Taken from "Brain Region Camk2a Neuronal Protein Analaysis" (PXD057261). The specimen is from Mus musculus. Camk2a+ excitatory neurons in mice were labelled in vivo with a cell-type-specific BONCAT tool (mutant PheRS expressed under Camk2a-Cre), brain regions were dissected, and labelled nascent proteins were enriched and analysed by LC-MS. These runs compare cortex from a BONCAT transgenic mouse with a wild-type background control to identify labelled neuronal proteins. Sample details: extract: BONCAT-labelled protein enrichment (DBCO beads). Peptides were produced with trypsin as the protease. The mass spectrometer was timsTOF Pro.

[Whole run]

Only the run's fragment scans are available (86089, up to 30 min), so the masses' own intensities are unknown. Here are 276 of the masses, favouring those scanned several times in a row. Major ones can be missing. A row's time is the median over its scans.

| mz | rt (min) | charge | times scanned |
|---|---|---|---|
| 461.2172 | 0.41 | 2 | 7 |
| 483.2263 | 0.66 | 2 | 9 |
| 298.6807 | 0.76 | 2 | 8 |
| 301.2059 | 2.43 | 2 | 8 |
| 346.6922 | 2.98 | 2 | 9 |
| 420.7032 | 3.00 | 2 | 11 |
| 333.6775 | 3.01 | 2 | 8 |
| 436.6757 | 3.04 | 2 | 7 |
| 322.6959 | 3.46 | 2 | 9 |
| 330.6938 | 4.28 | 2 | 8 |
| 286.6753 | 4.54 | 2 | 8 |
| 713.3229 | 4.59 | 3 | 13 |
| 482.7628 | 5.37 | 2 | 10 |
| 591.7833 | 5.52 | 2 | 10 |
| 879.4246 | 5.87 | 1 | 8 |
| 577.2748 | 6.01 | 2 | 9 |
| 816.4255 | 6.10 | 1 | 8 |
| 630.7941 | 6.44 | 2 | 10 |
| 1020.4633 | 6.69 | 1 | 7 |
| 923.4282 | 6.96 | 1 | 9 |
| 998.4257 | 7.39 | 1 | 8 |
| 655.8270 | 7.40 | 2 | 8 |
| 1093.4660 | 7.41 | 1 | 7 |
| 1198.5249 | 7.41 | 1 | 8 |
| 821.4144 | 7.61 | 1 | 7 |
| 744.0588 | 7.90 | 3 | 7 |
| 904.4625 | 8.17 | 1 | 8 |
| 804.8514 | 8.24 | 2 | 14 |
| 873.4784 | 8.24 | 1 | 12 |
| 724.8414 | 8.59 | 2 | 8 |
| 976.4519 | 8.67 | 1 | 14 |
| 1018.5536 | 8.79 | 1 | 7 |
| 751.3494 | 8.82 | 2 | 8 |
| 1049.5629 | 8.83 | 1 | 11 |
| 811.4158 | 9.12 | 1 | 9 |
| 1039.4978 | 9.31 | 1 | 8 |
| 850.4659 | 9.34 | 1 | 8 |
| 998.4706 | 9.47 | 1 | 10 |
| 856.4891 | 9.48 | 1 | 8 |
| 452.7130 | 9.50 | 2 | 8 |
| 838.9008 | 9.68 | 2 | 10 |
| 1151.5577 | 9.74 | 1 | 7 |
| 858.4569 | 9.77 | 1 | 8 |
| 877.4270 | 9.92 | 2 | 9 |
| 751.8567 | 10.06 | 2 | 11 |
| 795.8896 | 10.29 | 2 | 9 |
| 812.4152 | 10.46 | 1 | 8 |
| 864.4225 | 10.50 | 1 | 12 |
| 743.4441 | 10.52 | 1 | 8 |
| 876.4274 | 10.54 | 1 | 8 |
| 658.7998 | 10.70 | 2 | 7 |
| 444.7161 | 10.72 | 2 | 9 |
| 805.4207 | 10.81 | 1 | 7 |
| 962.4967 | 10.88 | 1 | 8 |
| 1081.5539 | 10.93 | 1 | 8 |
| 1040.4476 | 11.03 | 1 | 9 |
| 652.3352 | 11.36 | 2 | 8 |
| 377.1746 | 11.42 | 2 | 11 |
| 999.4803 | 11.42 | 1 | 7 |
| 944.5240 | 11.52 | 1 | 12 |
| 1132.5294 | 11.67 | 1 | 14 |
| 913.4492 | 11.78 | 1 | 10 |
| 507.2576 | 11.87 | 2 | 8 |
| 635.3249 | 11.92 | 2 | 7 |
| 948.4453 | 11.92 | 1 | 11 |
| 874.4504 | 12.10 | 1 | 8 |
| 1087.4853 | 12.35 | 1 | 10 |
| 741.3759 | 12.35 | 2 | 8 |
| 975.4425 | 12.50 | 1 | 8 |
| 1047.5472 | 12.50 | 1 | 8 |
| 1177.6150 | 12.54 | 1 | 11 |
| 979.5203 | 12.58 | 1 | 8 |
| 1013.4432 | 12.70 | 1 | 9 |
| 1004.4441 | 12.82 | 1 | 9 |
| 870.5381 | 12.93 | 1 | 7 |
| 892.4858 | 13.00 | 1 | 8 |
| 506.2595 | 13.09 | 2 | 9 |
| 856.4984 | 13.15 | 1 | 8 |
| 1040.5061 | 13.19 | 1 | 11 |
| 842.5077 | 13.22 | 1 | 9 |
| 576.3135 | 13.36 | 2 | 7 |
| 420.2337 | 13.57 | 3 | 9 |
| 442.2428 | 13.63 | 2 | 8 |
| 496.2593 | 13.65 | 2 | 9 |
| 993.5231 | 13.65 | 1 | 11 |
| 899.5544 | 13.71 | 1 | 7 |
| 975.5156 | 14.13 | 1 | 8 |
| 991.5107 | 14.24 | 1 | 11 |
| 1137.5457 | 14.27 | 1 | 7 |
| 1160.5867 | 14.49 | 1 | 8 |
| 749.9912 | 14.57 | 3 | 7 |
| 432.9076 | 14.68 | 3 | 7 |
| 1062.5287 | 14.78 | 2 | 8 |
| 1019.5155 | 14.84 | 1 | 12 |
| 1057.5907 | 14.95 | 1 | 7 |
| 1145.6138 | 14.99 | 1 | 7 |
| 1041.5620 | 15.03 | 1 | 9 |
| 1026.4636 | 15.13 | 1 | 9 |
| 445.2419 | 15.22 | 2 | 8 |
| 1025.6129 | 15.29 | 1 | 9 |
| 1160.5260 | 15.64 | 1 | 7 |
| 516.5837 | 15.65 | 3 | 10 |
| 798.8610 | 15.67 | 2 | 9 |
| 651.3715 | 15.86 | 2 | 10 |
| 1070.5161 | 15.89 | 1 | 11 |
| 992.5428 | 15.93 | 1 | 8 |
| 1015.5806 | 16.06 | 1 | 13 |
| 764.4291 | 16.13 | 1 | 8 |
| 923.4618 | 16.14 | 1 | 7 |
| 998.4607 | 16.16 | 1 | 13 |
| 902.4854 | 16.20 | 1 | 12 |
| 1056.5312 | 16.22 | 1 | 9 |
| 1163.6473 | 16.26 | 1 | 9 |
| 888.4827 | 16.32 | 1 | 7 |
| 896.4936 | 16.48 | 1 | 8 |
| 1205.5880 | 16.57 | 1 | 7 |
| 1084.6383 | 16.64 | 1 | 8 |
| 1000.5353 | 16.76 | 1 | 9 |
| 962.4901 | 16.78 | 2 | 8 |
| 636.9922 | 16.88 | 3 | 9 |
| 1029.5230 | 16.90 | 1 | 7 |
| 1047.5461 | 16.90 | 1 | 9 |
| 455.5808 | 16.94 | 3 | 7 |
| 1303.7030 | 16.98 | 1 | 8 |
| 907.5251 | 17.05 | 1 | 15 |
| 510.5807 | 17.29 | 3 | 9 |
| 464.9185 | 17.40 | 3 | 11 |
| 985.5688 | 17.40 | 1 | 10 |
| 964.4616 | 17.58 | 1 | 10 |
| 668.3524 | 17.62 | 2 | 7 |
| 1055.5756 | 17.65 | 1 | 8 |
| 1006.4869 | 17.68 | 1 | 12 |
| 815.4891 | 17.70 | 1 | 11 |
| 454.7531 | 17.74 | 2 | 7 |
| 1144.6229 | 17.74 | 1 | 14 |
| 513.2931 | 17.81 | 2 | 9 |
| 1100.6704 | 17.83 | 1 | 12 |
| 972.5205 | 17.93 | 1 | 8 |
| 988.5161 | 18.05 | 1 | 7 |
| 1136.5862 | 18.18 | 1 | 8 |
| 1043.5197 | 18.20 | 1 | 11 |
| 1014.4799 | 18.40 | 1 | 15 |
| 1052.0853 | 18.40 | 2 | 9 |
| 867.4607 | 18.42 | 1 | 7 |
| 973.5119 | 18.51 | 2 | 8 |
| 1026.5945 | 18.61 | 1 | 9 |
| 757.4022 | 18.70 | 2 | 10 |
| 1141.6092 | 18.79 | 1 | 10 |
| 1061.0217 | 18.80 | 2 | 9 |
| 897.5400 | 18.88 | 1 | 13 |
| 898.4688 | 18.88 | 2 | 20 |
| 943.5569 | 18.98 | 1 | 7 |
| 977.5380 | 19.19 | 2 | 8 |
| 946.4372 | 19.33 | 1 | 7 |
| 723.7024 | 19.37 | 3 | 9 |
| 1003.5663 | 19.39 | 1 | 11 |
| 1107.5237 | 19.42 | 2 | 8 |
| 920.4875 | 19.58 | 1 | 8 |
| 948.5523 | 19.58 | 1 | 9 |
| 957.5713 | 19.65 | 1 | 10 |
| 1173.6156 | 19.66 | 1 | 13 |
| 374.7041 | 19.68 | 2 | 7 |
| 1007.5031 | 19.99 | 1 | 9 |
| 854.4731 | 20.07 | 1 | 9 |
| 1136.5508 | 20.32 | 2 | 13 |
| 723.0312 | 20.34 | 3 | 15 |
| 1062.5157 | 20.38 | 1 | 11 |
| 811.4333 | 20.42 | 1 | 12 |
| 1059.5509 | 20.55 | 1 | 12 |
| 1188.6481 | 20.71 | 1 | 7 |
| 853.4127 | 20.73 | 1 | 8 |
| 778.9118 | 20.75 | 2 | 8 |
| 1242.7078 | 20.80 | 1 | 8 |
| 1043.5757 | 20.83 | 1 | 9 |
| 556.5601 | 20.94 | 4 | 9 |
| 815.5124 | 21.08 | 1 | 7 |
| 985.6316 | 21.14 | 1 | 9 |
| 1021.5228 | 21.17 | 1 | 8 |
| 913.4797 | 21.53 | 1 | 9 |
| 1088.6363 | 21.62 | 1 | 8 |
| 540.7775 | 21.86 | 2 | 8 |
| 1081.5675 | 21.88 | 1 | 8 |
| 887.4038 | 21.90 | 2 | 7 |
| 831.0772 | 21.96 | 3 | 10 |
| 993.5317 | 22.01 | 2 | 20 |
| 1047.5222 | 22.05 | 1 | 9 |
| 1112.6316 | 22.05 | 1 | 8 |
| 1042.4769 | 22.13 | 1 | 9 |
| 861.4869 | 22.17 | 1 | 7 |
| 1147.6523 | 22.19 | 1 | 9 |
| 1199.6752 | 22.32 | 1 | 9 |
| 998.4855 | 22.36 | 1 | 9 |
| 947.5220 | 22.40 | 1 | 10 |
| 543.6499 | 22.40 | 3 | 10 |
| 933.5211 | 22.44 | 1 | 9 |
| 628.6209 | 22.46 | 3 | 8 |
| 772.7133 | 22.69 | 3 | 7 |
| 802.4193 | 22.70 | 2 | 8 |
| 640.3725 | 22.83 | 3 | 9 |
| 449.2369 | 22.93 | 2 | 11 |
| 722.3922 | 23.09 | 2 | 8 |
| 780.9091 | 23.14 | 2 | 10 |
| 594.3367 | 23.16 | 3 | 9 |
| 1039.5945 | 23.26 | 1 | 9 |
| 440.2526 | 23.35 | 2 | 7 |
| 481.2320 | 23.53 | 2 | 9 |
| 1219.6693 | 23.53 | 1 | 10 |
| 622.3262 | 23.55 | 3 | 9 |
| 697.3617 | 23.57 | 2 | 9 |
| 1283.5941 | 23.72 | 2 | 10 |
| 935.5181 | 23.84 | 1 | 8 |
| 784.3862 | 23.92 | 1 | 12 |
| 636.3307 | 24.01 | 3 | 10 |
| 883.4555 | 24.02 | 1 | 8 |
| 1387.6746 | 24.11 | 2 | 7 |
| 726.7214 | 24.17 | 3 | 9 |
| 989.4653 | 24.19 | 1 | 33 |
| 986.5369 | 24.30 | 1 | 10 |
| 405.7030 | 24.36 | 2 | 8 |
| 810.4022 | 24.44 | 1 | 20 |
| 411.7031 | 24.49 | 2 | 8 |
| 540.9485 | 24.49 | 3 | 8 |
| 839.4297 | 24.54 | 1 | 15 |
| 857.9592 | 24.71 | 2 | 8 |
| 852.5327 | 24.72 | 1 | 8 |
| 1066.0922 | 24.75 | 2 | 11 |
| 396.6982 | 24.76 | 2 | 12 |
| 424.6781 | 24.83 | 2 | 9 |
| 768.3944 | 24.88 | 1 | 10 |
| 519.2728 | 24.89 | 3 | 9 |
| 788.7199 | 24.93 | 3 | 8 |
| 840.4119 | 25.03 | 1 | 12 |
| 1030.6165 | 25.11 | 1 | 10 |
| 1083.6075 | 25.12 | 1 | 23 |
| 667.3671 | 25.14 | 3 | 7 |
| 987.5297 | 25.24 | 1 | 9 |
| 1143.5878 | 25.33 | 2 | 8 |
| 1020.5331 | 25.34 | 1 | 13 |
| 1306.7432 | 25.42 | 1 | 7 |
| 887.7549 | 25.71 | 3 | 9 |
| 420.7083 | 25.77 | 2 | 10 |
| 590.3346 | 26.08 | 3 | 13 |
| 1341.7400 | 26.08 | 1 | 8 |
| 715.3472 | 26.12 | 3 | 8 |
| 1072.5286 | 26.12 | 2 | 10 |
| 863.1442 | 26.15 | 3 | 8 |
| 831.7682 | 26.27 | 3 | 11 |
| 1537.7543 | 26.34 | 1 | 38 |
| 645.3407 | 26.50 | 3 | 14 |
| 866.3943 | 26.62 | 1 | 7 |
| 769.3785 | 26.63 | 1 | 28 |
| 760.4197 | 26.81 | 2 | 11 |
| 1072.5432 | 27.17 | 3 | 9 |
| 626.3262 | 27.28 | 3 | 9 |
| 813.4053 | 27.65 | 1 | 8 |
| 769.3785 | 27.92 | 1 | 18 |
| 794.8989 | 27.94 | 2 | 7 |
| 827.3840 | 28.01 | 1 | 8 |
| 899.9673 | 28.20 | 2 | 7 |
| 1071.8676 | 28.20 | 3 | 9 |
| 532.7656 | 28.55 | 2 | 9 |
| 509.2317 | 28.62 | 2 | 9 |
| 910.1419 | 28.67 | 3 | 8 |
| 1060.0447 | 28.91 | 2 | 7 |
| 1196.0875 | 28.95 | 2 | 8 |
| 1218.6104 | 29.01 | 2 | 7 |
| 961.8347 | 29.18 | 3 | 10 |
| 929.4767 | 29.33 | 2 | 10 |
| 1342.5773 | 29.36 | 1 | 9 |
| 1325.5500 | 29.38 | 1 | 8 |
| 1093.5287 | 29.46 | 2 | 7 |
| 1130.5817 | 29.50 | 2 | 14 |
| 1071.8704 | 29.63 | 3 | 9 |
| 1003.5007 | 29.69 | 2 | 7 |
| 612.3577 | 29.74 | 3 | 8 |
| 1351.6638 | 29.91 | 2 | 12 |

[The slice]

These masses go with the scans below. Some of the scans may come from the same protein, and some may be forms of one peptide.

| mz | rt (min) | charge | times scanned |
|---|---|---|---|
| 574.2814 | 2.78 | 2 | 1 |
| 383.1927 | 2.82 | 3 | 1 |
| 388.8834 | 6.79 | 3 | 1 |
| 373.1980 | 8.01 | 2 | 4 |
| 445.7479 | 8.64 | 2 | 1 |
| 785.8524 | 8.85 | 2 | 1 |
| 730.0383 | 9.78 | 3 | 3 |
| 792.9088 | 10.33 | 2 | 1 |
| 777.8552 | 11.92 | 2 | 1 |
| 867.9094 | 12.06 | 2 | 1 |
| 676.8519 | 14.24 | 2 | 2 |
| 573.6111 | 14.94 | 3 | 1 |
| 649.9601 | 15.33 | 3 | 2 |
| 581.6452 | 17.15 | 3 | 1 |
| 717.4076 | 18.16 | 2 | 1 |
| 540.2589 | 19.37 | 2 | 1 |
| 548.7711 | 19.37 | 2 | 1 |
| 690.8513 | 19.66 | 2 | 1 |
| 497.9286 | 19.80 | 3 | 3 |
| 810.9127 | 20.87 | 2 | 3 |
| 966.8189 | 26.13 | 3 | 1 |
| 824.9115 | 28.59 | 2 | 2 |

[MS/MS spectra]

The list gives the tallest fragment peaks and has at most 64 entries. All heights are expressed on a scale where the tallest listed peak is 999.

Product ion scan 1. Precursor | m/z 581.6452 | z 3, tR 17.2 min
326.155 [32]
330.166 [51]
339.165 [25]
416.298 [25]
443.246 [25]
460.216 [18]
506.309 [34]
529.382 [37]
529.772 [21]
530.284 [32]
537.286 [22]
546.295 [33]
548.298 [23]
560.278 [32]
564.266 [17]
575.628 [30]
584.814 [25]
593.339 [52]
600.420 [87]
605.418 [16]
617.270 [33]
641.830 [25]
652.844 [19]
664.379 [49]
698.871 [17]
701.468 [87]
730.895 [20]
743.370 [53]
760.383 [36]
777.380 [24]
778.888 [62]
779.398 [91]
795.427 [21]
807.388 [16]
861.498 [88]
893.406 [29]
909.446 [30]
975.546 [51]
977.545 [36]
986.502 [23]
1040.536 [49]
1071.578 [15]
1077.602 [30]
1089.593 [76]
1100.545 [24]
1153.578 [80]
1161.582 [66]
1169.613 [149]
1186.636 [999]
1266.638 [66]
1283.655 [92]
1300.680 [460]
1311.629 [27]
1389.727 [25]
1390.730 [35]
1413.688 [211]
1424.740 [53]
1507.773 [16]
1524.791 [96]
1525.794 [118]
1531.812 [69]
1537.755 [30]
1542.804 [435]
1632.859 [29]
Labelled peaks:
y3 +LRK	416.298
y4 +L	529.382
y5 +A	600.420
y6 +T	701.468
y7 +C[+57.0215]	861.498
y8 +N	975.546
y9 +N	1089.593
y10 +P	1186.636
y11 +N	1300.680
y13 +EL	1542.804
b3 +SLE	330.166
b4 +L	443.246
y9-H2O	1071.578
y10-NH3	1169.613
y10-H2O(2+)	584.814
y11-NH3	1283.655
y12-NH3(2+)	698.871
y13-H2O	1524.791
y13-H2O iso1	1525.794
Proposed peptide: SLELNPNNC[+57.0215]TALLRK
Assignment confidence: confident, 99%
Also possible: none in contention

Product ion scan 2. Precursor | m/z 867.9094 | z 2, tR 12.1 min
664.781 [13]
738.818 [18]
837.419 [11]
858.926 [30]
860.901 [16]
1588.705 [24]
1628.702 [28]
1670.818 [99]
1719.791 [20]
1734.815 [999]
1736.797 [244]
Labelled peaks:
b11(2+)	664.781
b13 +FI	1588.705
parent	1734.815
Proposed peptide: REEM[+15.9949]HLEDSANFIK
Assignment confidence: possible, 60%
Also possible: none in contention

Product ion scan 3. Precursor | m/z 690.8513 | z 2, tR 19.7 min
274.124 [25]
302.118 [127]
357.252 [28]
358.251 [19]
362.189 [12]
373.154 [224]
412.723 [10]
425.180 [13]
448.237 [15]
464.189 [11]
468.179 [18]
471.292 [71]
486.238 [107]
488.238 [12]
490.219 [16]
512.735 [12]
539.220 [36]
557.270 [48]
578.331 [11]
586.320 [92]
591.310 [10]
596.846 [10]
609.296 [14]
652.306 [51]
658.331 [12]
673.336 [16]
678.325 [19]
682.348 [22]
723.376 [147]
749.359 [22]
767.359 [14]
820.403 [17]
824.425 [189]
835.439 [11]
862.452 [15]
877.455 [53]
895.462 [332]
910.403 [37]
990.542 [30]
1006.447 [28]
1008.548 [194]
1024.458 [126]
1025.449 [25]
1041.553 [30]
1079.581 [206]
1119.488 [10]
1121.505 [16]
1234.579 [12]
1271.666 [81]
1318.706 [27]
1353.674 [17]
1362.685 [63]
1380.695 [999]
Labelled peaks:
y3 +PLK	357.252
y4 +N	471.292
y5 +D	586.320
y6 +H	723.376
y6(2+)	362.189
y7 +T	824.425
y7(2+)	412.723
y8 +A	895.462
y8(2+)	448.237
y9 +L	1008.548
y10 +A	1079.581
y11(2+) +L	596.846
b2 +[+27.9949]-C[+57.0215]L	302.118
b3 +A	373.154
b4 +L	486.238
b5 +A	557.270
b6 +T	658.331
b8 +HD	910.403
b9 +N	1024.458
b9(2+)	512.735
b10 +P	1121.505
b11 +L	1234.579
y8-H2O	877.455
y9-H2O	990.542
b9-H2O	1006.447
b11-NH3(2+)	609.296
a2	274.124
parent-NH3(2+)	682.348
parent	1380.695
internal-ATHD	425.180
internal-HDNP	464.189
Proposed peptide: [+27.9949]-C[+57.0215]LALATHDNPLK
Assignment confidence: probable, 90%
Also possible: none in contention

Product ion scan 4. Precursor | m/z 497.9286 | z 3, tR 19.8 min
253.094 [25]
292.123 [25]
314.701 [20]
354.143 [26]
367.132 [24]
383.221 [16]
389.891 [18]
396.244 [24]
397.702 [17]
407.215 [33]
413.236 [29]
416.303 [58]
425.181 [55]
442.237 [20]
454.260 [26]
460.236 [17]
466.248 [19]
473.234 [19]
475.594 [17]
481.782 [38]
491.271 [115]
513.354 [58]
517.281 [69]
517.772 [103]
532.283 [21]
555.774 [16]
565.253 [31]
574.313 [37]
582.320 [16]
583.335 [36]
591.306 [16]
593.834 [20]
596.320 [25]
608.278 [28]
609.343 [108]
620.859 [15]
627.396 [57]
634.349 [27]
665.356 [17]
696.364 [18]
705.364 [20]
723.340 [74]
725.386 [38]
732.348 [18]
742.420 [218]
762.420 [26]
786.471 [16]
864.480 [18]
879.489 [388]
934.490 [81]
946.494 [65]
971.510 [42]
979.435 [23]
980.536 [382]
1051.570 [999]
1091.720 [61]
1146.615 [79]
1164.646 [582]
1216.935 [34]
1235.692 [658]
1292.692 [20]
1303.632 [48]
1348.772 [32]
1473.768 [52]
Labelled peaks: nothing assigned
Proposed peptide: unknown

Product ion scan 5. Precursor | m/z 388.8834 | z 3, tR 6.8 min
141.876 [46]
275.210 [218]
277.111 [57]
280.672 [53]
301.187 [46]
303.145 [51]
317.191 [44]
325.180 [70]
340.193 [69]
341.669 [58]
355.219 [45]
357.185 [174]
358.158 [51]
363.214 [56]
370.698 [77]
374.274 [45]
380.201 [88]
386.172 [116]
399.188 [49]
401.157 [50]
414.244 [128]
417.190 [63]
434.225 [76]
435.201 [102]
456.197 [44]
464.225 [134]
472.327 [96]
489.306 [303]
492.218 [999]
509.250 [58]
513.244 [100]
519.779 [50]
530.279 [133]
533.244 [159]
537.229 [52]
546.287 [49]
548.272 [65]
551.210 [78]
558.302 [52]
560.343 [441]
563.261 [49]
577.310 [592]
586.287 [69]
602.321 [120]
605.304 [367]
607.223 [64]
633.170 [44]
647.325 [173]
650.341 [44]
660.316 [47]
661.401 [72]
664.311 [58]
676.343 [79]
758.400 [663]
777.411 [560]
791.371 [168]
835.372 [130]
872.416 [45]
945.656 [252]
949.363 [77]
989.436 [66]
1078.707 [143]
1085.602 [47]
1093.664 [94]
Labelled peaks:
y2 +KK	275.210
y3 +V	374.274
y4 +D	489.306
y5 +A	560.343
y5(2+)	280.672
b3 +YRD	435.201
b4 +G	492.218
b5 +I	605.304
b6 +A	676.343
b7 +D	791.371
b2-NH3	303.145
b3-H2O	417.190
b8-H2O	872.416
a4	464.225
a5	577.310
Proposed peptide: YRDGIADVKK
Assignment confidence: confident, 99%
Also possible: none in contention

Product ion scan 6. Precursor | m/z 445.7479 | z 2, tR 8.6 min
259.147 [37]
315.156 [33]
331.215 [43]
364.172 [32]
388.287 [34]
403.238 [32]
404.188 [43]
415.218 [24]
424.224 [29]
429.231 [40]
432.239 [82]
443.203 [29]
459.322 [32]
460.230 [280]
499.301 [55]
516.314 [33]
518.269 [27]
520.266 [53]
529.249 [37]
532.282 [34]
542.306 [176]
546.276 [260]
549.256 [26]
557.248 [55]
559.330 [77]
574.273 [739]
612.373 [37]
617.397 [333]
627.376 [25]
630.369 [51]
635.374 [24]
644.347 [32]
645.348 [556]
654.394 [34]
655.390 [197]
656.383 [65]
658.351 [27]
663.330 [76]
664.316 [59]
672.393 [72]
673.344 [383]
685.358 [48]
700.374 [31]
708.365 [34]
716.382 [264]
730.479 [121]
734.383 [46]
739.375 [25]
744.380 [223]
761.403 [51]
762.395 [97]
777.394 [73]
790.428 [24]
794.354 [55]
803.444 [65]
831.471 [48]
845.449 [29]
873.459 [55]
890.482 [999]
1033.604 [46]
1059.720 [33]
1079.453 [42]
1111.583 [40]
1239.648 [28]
Labelled peaks: nothing assigned
Proposed peptide: no reliable match

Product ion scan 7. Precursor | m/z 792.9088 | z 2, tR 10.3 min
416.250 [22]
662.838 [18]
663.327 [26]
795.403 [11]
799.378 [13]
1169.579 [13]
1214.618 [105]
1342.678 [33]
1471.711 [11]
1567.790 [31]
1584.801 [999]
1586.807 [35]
Labelled peaks:
y4	416.250
y11	1214.618
y12 +Q	1342.678
y13 +E	1471.711
y12-H2O(2+)	662.838
y12-NH3(2+)	663.327
parent	1584.801
Proposed peptide: LEQPGKEC[+57.0215]VQPATK
Assignment confidence: probable, 90%
Also possible: none in contention

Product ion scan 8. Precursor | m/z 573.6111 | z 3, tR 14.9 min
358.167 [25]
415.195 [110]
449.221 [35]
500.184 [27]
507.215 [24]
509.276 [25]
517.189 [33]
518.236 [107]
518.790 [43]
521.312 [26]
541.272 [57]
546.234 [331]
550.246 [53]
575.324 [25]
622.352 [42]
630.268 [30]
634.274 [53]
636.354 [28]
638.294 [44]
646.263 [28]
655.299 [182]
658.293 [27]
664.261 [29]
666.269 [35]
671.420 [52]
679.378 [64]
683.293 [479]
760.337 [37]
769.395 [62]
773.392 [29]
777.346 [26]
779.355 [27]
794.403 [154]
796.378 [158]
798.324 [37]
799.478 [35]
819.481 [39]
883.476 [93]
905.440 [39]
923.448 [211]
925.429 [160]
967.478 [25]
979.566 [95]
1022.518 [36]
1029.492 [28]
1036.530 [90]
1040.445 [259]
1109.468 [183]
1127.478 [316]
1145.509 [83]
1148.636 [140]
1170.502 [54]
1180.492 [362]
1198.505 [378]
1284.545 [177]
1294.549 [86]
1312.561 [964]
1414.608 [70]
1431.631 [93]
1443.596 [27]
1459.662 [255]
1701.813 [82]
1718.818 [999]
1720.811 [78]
Labelled peaks:
y4	521.312
y6 +SA	679.378
y7 +D	794.403
y8 +E	923.448
y9 +L	1036.530
b3 +REE	415.195
b4 +M	546.234
b5 +H	683.293
b6 +L	796.378
b7 +E	925.429
b8 +D	1040.445
b9 +S	1127.478
b11 +AN	1312.561
y5-NH3	575.324
y8-H2O	905.440
b5-NH3	666.269
b6-NH3	779.355
b9-H2O	1109.468
b11-H2O	1294.549
a4	518.236
a5	655.299
parent	1718.818
Proposed peptide: REEMHLEDSANFIK
Assignment confidence: confident, 99%
Also possible: none in contention

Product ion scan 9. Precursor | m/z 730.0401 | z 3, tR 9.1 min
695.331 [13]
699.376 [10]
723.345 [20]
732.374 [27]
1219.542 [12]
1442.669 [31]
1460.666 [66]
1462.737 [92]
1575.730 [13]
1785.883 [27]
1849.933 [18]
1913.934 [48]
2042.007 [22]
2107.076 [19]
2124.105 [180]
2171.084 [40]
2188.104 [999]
Labelled peaks:
b13	1575.730
b15 +PL	1785.883
b16 +Q	1913.934
b17 +Q	2042.007
b16-CH4SO	1849.933
parent	2188.104
Proposed peptide: IRDEM[+15.9949]VATEQERTPLQQK
Assignment confidence: possible, 60%
Also possible: none in contention

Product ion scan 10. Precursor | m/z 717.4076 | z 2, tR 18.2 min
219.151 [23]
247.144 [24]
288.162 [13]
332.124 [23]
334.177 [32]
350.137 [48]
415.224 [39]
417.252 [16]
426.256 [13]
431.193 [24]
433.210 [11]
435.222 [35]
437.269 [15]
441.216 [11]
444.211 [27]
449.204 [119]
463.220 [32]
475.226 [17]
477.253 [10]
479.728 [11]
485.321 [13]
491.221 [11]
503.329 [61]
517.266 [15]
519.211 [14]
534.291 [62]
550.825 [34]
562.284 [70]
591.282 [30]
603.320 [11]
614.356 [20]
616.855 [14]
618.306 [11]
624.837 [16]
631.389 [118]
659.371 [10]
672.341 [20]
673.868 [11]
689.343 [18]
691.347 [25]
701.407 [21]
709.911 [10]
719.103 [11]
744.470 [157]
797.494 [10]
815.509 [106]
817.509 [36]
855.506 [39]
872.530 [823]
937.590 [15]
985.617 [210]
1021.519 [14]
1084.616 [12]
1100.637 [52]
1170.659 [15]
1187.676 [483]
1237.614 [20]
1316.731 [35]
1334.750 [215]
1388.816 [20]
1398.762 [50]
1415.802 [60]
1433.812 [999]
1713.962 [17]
Labelled peaks:
y4	503.329
y5 +Q	631.389
y6 +I	744.470
y7 +A	815.509
y8 +G	872.530
y9 +I	985.617
y10 +D	1100.637
y10(2+)	550.825
y11 +S	1187.676
y12 +F	1334.750
b2 +VF	247.144
b3 +S	334.177
b4 +D	449.204
b5 +I	562.284
y4-H2O	485.321
y5-NH3	614.356
y7-H2O	797.494
y8-NH3	855.506
y11-NH3	1170.659
y12-H2O	1316.731
b4-H2O	431.193
b7-H2O	672.341
a2	219.151
a5	534.291
parent	1433.812
internal-FSD-H2O	332.124
internal-FSD	350.137
internal-FSDI	463.220
Proposed peptide: VFSDIGAIQSLKR
Assignment confidence: confident, 99%
Also possible: none in contention

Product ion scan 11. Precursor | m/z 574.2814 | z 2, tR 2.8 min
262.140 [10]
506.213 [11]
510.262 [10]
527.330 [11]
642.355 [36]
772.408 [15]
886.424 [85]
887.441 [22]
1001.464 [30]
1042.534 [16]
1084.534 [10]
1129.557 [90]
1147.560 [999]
Labelled peaks:
y2 +DK	262.140
y4 +ED	506.213
b4	527.330
b5 +D	642.355
b7 +ED	886.424
b8 +D	1001.464
parent	1147.560
Proposed peptide: RIKEDEDDK
Assignment confidence: probable, 90%
Also possible: none in contention

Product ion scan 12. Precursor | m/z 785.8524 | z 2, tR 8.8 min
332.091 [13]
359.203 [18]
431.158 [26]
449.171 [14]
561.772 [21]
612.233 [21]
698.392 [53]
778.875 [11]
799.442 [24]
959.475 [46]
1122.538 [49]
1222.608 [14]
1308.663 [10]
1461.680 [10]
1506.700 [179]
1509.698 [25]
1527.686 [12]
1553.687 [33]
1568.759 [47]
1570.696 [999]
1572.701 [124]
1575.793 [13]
Labelled peaks:
y3 +PSR	359.203
y6 +PNK	698.392
y7 +T	799.442
y8 +C[+57.0215]	959.475
y9 +Y	1122.538
y9(2+)	561.772
b4	449.171
b5 +Y	612.233
b3-H2O	332.091
b4-H2O	431.158
parent	1570.696
Proposed peptide: [+27.9949]-SM[+15.9949]SVYC[+57.0215]TPNKPSR
Assignment confidence: unlikely, 35%
Also possible: none in contention

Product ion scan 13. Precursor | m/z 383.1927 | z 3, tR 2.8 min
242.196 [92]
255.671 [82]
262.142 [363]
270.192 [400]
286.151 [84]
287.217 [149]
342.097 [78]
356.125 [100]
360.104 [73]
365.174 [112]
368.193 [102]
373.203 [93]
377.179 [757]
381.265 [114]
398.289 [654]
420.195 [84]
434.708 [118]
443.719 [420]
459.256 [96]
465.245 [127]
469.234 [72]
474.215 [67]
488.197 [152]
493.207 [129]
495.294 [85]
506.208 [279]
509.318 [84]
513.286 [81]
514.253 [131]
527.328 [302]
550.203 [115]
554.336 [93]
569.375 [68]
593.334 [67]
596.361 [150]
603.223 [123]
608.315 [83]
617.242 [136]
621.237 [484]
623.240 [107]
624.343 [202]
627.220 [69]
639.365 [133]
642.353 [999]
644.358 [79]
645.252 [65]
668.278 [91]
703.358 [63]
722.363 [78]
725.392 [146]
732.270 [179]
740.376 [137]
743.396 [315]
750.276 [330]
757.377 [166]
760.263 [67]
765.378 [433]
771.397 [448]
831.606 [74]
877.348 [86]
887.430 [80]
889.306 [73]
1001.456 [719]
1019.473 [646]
Same neutral mass as scan 11, at another charge and at about the same time. The peaks in common include that scan's b4, b5, b8, y2 and y4.
Labelled peaks:
y2 +DK	262.142
y4 +ED	506.208
y5 +D	621.237
y6 +E	750.276
b2 +RI	270.192
b3 +K	398.289
b4 +E	527.328
b5 +D	642.353
b6 +E	771.397
b7(2+) +D	443.719
b8 +D	1001.456
y4-H2O	488.197
y5-H2O	603.223
y6-H2O	732.270
b3-NH3	381.265
b4-H2O	509.318
b5-H2O	624.343
b7-H2O(2+)	434.708
a2	242.196
internal-DED	360.104
Proposed peptide: RIKEDEDDK
Assignment confidence: confident, 99%
Also possible: none in contention

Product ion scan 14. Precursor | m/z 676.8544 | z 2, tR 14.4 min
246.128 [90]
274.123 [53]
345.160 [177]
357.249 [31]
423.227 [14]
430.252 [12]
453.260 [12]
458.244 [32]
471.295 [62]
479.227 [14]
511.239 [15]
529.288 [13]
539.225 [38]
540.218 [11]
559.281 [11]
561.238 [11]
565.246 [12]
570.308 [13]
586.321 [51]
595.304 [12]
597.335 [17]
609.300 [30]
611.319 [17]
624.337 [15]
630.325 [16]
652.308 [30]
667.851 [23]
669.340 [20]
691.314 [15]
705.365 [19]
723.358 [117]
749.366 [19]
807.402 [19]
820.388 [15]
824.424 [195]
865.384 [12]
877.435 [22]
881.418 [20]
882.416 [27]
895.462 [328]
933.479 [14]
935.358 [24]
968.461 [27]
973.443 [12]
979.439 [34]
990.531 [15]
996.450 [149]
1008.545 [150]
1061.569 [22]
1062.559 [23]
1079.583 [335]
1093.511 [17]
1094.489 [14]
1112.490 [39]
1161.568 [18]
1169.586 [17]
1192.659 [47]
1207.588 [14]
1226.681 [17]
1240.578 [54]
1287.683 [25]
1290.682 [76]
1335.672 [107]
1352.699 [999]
Compared with scan 3, this peptide measures about 27.99 Da lighter. Recurring here: that scan's y3, y4, y5, y7, y8, y9 and y10. Shifted by that mass: that scan's b2 to 274.123, b3 to 345.160, b4 to 458.244, b5 to 529.288, b6 to 630.325.
Labelled peaks:
y3 +PLK	357.249
y4 +N	471.295
y5 +D	586.321
y7 +TH	824.424
y8 +A	895.462
y9 +L	1008.545
y10 +A	1079.583
y11 +L	1192.659
b2 +C[+57.0215]L	274.123
b3 +A	345.160
b4 +L	458.244
b5 +A	529.288
b6 +T	630.325
b8 +HD	882.416
b9 +N	996.450
b10 +P	1093.511
y6-H2O	705.365
y7-NH3	807.402
y9-H2O	990.531
y10-H2O	1061.569
y10-NH3	1062.559
b7-H2O	749.366
b9-NH3	979.439
a2	246.128
a9	968.461
parent-H2O(2+)	667.851
parent	1352.699
Proposed peptide: C[+57.0215]LALATHDNPLK
Assignment confidence: confident, 99%
Also possible: none in contention

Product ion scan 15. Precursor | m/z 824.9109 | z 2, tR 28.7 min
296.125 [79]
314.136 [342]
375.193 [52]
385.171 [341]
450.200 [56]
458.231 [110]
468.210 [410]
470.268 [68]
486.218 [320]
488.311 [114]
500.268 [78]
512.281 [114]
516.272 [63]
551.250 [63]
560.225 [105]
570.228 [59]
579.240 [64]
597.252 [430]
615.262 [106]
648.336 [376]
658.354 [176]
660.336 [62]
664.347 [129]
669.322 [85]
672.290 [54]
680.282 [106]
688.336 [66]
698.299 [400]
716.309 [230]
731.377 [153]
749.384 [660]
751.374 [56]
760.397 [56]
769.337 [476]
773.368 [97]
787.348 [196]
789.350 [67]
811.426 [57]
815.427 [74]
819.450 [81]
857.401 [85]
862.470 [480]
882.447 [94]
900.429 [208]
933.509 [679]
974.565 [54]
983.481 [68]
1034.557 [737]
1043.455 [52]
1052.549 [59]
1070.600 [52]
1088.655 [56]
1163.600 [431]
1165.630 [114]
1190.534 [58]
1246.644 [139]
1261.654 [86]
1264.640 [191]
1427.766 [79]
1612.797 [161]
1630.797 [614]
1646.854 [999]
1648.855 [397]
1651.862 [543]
Labelled peaks:
y4	488.311
y5 +C[+57.0215]	648.336
y6 +T	749.384
y7 +L	862.470
y8 +A	933.509
y9 +T	1034.557
y10 +E	1163.600
y11 +T	1264.640
b3 +[+27.9949]-VGE	314.136
b4 +A	385.171
b5 +T	486.218
b6 +E	615.262
b7 +T	716.309
b8 +A	787.348
b9 +L	900.429
y6-H2O	731.377
y11-H2O	1246.644
b3-H2O	296.125
b5-H2O	468.210
b6-H2O	597.252
b7-H2O	698.299
b8-H2O	769.337
b10-H2O	983.481
Proposed peptide: [+27.9949]-VGEATETALTC[+57.0215]LVEK
Assignment confidence: likely, 70%
Also possible: none in contention

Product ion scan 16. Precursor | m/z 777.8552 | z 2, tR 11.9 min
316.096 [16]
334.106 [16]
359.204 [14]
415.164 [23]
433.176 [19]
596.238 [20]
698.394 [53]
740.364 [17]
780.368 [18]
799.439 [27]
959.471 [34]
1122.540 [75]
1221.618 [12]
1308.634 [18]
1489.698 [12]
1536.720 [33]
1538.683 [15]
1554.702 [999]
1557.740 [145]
Labelled peaks:
y3 +PSR	359.204
y6 +PNK	698.394
y7 +T	799.439
y8 +C[+57.0215]	959.471
y9 +Y	1122.540
y11 +SV	1308.634
b3 +[+27.9949]-SMS	334.106
b4 +V	433.176
b5 +Y	596.238
b3-H2O	316.096
b4-H2O	415.164
parent	1554.702
Proposed peptide: [+27.9949]-SMSVYC[+57.0215]TPNKPSR
Assignment confidence: probable, 85%
Also possible: none in contention

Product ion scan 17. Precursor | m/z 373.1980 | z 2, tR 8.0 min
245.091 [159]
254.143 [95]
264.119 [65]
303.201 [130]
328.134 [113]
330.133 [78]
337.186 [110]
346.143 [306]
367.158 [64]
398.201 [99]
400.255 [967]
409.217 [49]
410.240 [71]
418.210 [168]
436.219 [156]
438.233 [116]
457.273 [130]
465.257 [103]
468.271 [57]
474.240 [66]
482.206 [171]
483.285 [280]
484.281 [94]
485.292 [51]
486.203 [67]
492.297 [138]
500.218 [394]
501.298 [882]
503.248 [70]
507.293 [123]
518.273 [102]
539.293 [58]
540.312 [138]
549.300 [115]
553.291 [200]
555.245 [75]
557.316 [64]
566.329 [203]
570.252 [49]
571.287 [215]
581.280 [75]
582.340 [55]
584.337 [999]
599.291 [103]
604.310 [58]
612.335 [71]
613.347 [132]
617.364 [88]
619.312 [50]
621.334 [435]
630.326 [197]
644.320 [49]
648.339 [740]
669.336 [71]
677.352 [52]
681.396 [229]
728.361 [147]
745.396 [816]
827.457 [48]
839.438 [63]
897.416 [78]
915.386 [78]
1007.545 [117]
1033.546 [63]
Labelled peaks:
y3 +GVK	303.201
y4 +P	400.255
y5 +T	501.298
y6 +M[+15.9949]	648.339
b2 +PM[+15.9949]	245.091
b3 +T	346.143
b5 +PG	500.218
b6 +V	599.291
y5-H2O	483.285
y5-NH3	484.281
y6-CH4SO	584.337
y6-H2O	630.326
b3-H2O	328.134
b5-CH4SO	436.219
b5-H2O	482.206
b6-H2O	581.280
a6	571.287
parent	745.396
Proposed peptide: PM[+15.9949]TPGVK
Assignment confidence: confident, 99%
Also possible: none in contention

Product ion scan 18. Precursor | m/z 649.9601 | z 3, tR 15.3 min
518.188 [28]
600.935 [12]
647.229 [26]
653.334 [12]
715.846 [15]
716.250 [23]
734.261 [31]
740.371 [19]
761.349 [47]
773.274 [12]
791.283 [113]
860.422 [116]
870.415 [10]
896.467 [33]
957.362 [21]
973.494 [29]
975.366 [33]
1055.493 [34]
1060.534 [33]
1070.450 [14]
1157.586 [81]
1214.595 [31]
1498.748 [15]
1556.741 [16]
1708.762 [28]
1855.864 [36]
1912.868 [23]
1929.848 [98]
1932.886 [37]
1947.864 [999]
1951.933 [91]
Labelled peaks: nothing assigned
Proposed peptide: none found

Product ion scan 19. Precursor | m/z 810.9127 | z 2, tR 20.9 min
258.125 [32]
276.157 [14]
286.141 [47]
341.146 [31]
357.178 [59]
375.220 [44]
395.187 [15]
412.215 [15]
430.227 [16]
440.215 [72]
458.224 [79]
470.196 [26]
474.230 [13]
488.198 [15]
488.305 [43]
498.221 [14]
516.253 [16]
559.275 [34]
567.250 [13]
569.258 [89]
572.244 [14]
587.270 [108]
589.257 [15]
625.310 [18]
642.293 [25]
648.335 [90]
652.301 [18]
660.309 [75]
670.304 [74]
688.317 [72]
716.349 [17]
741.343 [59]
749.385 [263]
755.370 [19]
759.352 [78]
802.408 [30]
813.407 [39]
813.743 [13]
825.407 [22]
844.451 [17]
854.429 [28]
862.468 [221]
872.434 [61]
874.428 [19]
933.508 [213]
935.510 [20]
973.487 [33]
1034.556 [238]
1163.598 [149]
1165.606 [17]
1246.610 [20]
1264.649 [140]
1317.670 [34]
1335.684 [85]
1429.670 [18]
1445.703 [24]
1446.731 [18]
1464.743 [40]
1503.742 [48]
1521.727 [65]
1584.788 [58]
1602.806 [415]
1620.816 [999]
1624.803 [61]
Labelled peaks:
y2 +EK	276.157
y3 +V	375.220
y4 +L	488.305
y5 +C[+57.0215]	648.335
y6 +T	749.385
y7 +L	862.468
y8 +A	933.508
y9 +T	1034.556
y10 +E	1163.598
y11 +T	1264.649
y12 +A	1335.684
y13 +E	1464.743
y14 +G	1521.727
b3 +VGE	286.141
b4 +A	357.178
b5 +T	458.224
b6 +E	587.270
b7 +T	688.317
b8 +A	759.352
b9 +L	872.434
b10 +T	973.487
b12 +C[+57.0215]L	1246.610
y7-H2O	844.451
y12-H2O	1317.670
y13-H2O	1446.731
y14-H2O	1503.742
b5-H2O	440.215
b6-H2O	569.258
b7-H2O	670.304
b8-H2O	741.343
b9-H2O	854.429
a5	430.227
a6	559.275
parent-NH3(2+)	802.408
parent	1620.816
Proposed peptide: VGEATETALTC[+57.0215]LVEK
Assignment confidence: confident, 99%
Also possible: none in contention

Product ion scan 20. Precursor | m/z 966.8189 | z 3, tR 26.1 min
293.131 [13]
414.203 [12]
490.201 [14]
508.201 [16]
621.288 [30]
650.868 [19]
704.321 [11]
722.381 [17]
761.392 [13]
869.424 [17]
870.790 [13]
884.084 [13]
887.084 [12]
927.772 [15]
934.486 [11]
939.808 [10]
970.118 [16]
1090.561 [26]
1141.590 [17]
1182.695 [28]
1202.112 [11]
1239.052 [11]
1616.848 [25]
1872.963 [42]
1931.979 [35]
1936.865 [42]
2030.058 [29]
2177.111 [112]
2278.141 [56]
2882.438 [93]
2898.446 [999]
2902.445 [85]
Labelled peaks:
y11	1182.695
y19	2030.058
y20 +F	2177.111
y21 +T	2278.141
b4	508.201
b5 +L	621.288
b4-H2O	490.201
b6-H2O	704.321
parent	2898.446
Proposed peptide: YETNLTFVGC[+57.0215]VGM[+15.9949]LDPPRIEVASSVK
Assignment confidence: possible, 60%
Also possible: none in contention

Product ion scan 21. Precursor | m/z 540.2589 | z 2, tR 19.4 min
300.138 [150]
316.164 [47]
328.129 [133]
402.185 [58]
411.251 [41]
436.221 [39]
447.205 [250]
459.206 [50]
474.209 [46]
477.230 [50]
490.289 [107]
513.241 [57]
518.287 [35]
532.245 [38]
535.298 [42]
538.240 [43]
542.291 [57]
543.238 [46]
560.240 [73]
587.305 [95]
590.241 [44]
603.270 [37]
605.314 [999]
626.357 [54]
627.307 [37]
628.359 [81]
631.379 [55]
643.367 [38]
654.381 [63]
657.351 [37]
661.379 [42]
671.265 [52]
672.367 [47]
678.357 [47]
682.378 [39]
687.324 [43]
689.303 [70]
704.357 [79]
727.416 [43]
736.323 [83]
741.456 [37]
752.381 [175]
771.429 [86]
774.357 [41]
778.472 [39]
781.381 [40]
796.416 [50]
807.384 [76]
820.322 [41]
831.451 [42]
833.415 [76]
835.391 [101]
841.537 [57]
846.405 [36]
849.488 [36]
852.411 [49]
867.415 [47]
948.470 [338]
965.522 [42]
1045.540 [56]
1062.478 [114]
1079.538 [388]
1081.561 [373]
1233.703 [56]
Labelled peaks:
y4	490.289
y5 +D	605.314
y6 +F	752.381
y8 +N[-17.0265]V	948.470
b3 +MN[-17.0265]V	328.129
b7	820.322
y5-H2O	587.305
a3	300.138
internal-DTEL	459.206
Proposed peptide: MN[-17.0265]VFDTELK
Assignment confidence: likely, 70%
Also possible: none in contention

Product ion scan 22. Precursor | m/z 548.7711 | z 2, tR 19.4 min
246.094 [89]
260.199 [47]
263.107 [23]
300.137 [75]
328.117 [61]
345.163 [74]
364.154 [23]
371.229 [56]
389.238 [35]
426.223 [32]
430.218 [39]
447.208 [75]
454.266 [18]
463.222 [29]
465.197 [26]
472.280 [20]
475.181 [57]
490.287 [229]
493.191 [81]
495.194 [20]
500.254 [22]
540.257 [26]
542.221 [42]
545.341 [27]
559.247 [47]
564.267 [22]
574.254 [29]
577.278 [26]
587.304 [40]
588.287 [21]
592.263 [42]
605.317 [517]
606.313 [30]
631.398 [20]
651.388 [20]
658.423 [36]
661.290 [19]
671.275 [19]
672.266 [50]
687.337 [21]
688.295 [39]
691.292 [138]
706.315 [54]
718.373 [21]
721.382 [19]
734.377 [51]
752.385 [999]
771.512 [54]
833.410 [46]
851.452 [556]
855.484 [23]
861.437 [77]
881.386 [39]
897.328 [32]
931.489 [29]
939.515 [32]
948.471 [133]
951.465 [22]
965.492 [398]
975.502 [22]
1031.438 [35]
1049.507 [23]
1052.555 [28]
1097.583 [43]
Labelled peaks:
y2 +LK	260.199
y3 +E	389.238
y4 +T	490.287
y5 +D	605.317
y6 +F	752.385
y7 +V	851.452
y7(2+)	426.223
y8 +N	965.492
b2 +MN	246.094
b3 +V	345.163
y3-H2O	371.229
y4-H2O	472.280
y5-H2O	587.304
y5-NH3	588.287
y6-H2O	734.377
y8-NH3	948.471
parent-NH3(2+)	540.257
internal-FDT	364.154
internal-VFDT	463.222
internal-FDTE	493.191
Proposed peptide: MNVFDTELK
Assignment confidence: confident, 99%
Also possible: none in contention

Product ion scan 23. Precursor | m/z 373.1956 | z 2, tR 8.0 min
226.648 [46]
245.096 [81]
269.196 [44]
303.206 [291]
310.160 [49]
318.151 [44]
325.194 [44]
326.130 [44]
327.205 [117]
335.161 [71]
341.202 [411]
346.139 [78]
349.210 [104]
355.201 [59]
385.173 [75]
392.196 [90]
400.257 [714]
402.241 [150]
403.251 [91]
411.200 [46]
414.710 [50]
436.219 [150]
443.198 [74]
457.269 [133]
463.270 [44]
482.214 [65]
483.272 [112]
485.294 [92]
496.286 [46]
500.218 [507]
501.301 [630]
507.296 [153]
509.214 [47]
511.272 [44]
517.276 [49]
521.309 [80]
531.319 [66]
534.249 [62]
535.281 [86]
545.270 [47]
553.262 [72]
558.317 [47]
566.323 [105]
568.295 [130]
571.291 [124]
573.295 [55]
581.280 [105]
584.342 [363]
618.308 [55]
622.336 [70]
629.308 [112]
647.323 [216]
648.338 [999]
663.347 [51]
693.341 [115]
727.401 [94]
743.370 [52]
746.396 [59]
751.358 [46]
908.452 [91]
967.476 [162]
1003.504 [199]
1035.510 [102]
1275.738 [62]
The same precursor as scan 17 and at about the same time. The peaks in common include that scan's b2, b3, b5, y3, y4, y5 and y6.
Labelled peaks:
y3 +GVK	303.206
y4 +P	400.257
y5 +T	501.301
y6 +M[+15.9949]	648.338
b2 +PM[+15.9949]	245.096
b3 +T	346.139
b4 +P	443.198
b5 +G	500.218
y6-CH4SO	584.342
b5-CH4SO	436.219
b5-H2O	482.214
b6-H2O	581.280
a3	318.151
parent-CH4SO(2+)	341.202
internal-TPGV	355.201
Proposed peptide: PM[+15.9949]TPGVK
Assignment confidence: probable, 90%
Also possible: none in contention

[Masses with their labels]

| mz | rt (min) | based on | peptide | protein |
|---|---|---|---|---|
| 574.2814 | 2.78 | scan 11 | RIKEDEDDK | Hsp90b1 |
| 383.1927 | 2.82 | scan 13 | RIKEDEDDK | Hsp90b1 |
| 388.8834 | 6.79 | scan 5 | YRDGIADVKK | Sugt1 |
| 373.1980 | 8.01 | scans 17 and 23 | PM[+15.9949]TPGVK | Atp2a2 |
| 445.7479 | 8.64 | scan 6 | unknown | - |
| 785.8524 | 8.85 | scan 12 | [+27.9949]-SM[+15.9949]SVYC[+57.0215]TPNKPSR (only a guess) | Atp2a2, if the peptide is right |
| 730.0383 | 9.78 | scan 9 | IRDEM[+15.9949]VATEQERTPLQQK (uncertain) | Atp2a2, if the peptide is right |
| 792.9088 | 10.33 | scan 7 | LEQPGKEC[+57.0215]VQPATK | Atp2a2 |
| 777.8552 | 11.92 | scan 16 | [+27.9949]-SMSVYC[+57.0215]TPNKPSR | Atp2a2 |
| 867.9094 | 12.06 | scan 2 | REEM[+15.9949]HLEDSANFIK (uncertain) | Atp2a2, if the peptide is right |
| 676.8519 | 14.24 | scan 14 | C[+57.0215]LALATHDNPLK | Atp2a2 |
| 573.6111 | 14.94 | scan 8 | REEMHLEDSANFIK | Atp2a2 |
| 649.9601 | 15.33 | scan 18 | unknown | - |
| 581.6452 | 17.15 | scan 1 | SLELNPNNC[+57.0215]TALLRK | Sugt1 |
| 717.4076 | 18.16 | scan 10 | VFSDIGAIQSLKR | Sarm1 |
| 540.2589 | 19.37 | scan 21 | MN[-17.0265]VFDTELK (uncertain) | Atp2a2, if the peptide is right |
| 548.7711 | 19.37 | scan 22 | MNVFDTELK | Atp2a2 |
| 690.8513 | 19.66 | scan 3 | [+27.9949]-C[+57.0215]LALATHDNPLK | Atp2a2 |
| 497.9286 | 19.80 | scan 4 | unknown | - |
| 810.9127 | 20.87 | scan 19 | VGEATETALTC[+57.0215]LVEK | Atp2a2 (or a close relative) |
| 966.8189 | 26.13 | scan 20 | YETNLTFVGC[+57.0215]VGM[+15.9949]LDPPRIEVASSVK (uncertain) | Atp2a2, if the peptide is right |
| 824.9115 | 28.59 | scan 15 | [+27.9949]-VGEATETALTC[+57.0215]LVEK (uncertain) | Atp2a2 (or a close relative), if the peptide is right |

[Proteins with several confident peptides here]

- Scans 1 and 5: 2 peptides of Protein SGT1 homolog (Sugt1, Q9CX34). These scans cover residues 61-85 of its 336 residues.
- Scans 3, 7, 8, 14, 16, 17, 19, 22 and 23: 7 peptides of Sarcoplasmic/endoplasmic reticulum calcium ATPase 2 (Atp2a2, O55143). These scans cover residues 437-460, 493-505, 535-541, 560-585 and 991-1004 of its 1044 residues. 1 of the peptides could also come from a close relative. Scans 2, 9, 12, 15, 20 and 21 may belong here too.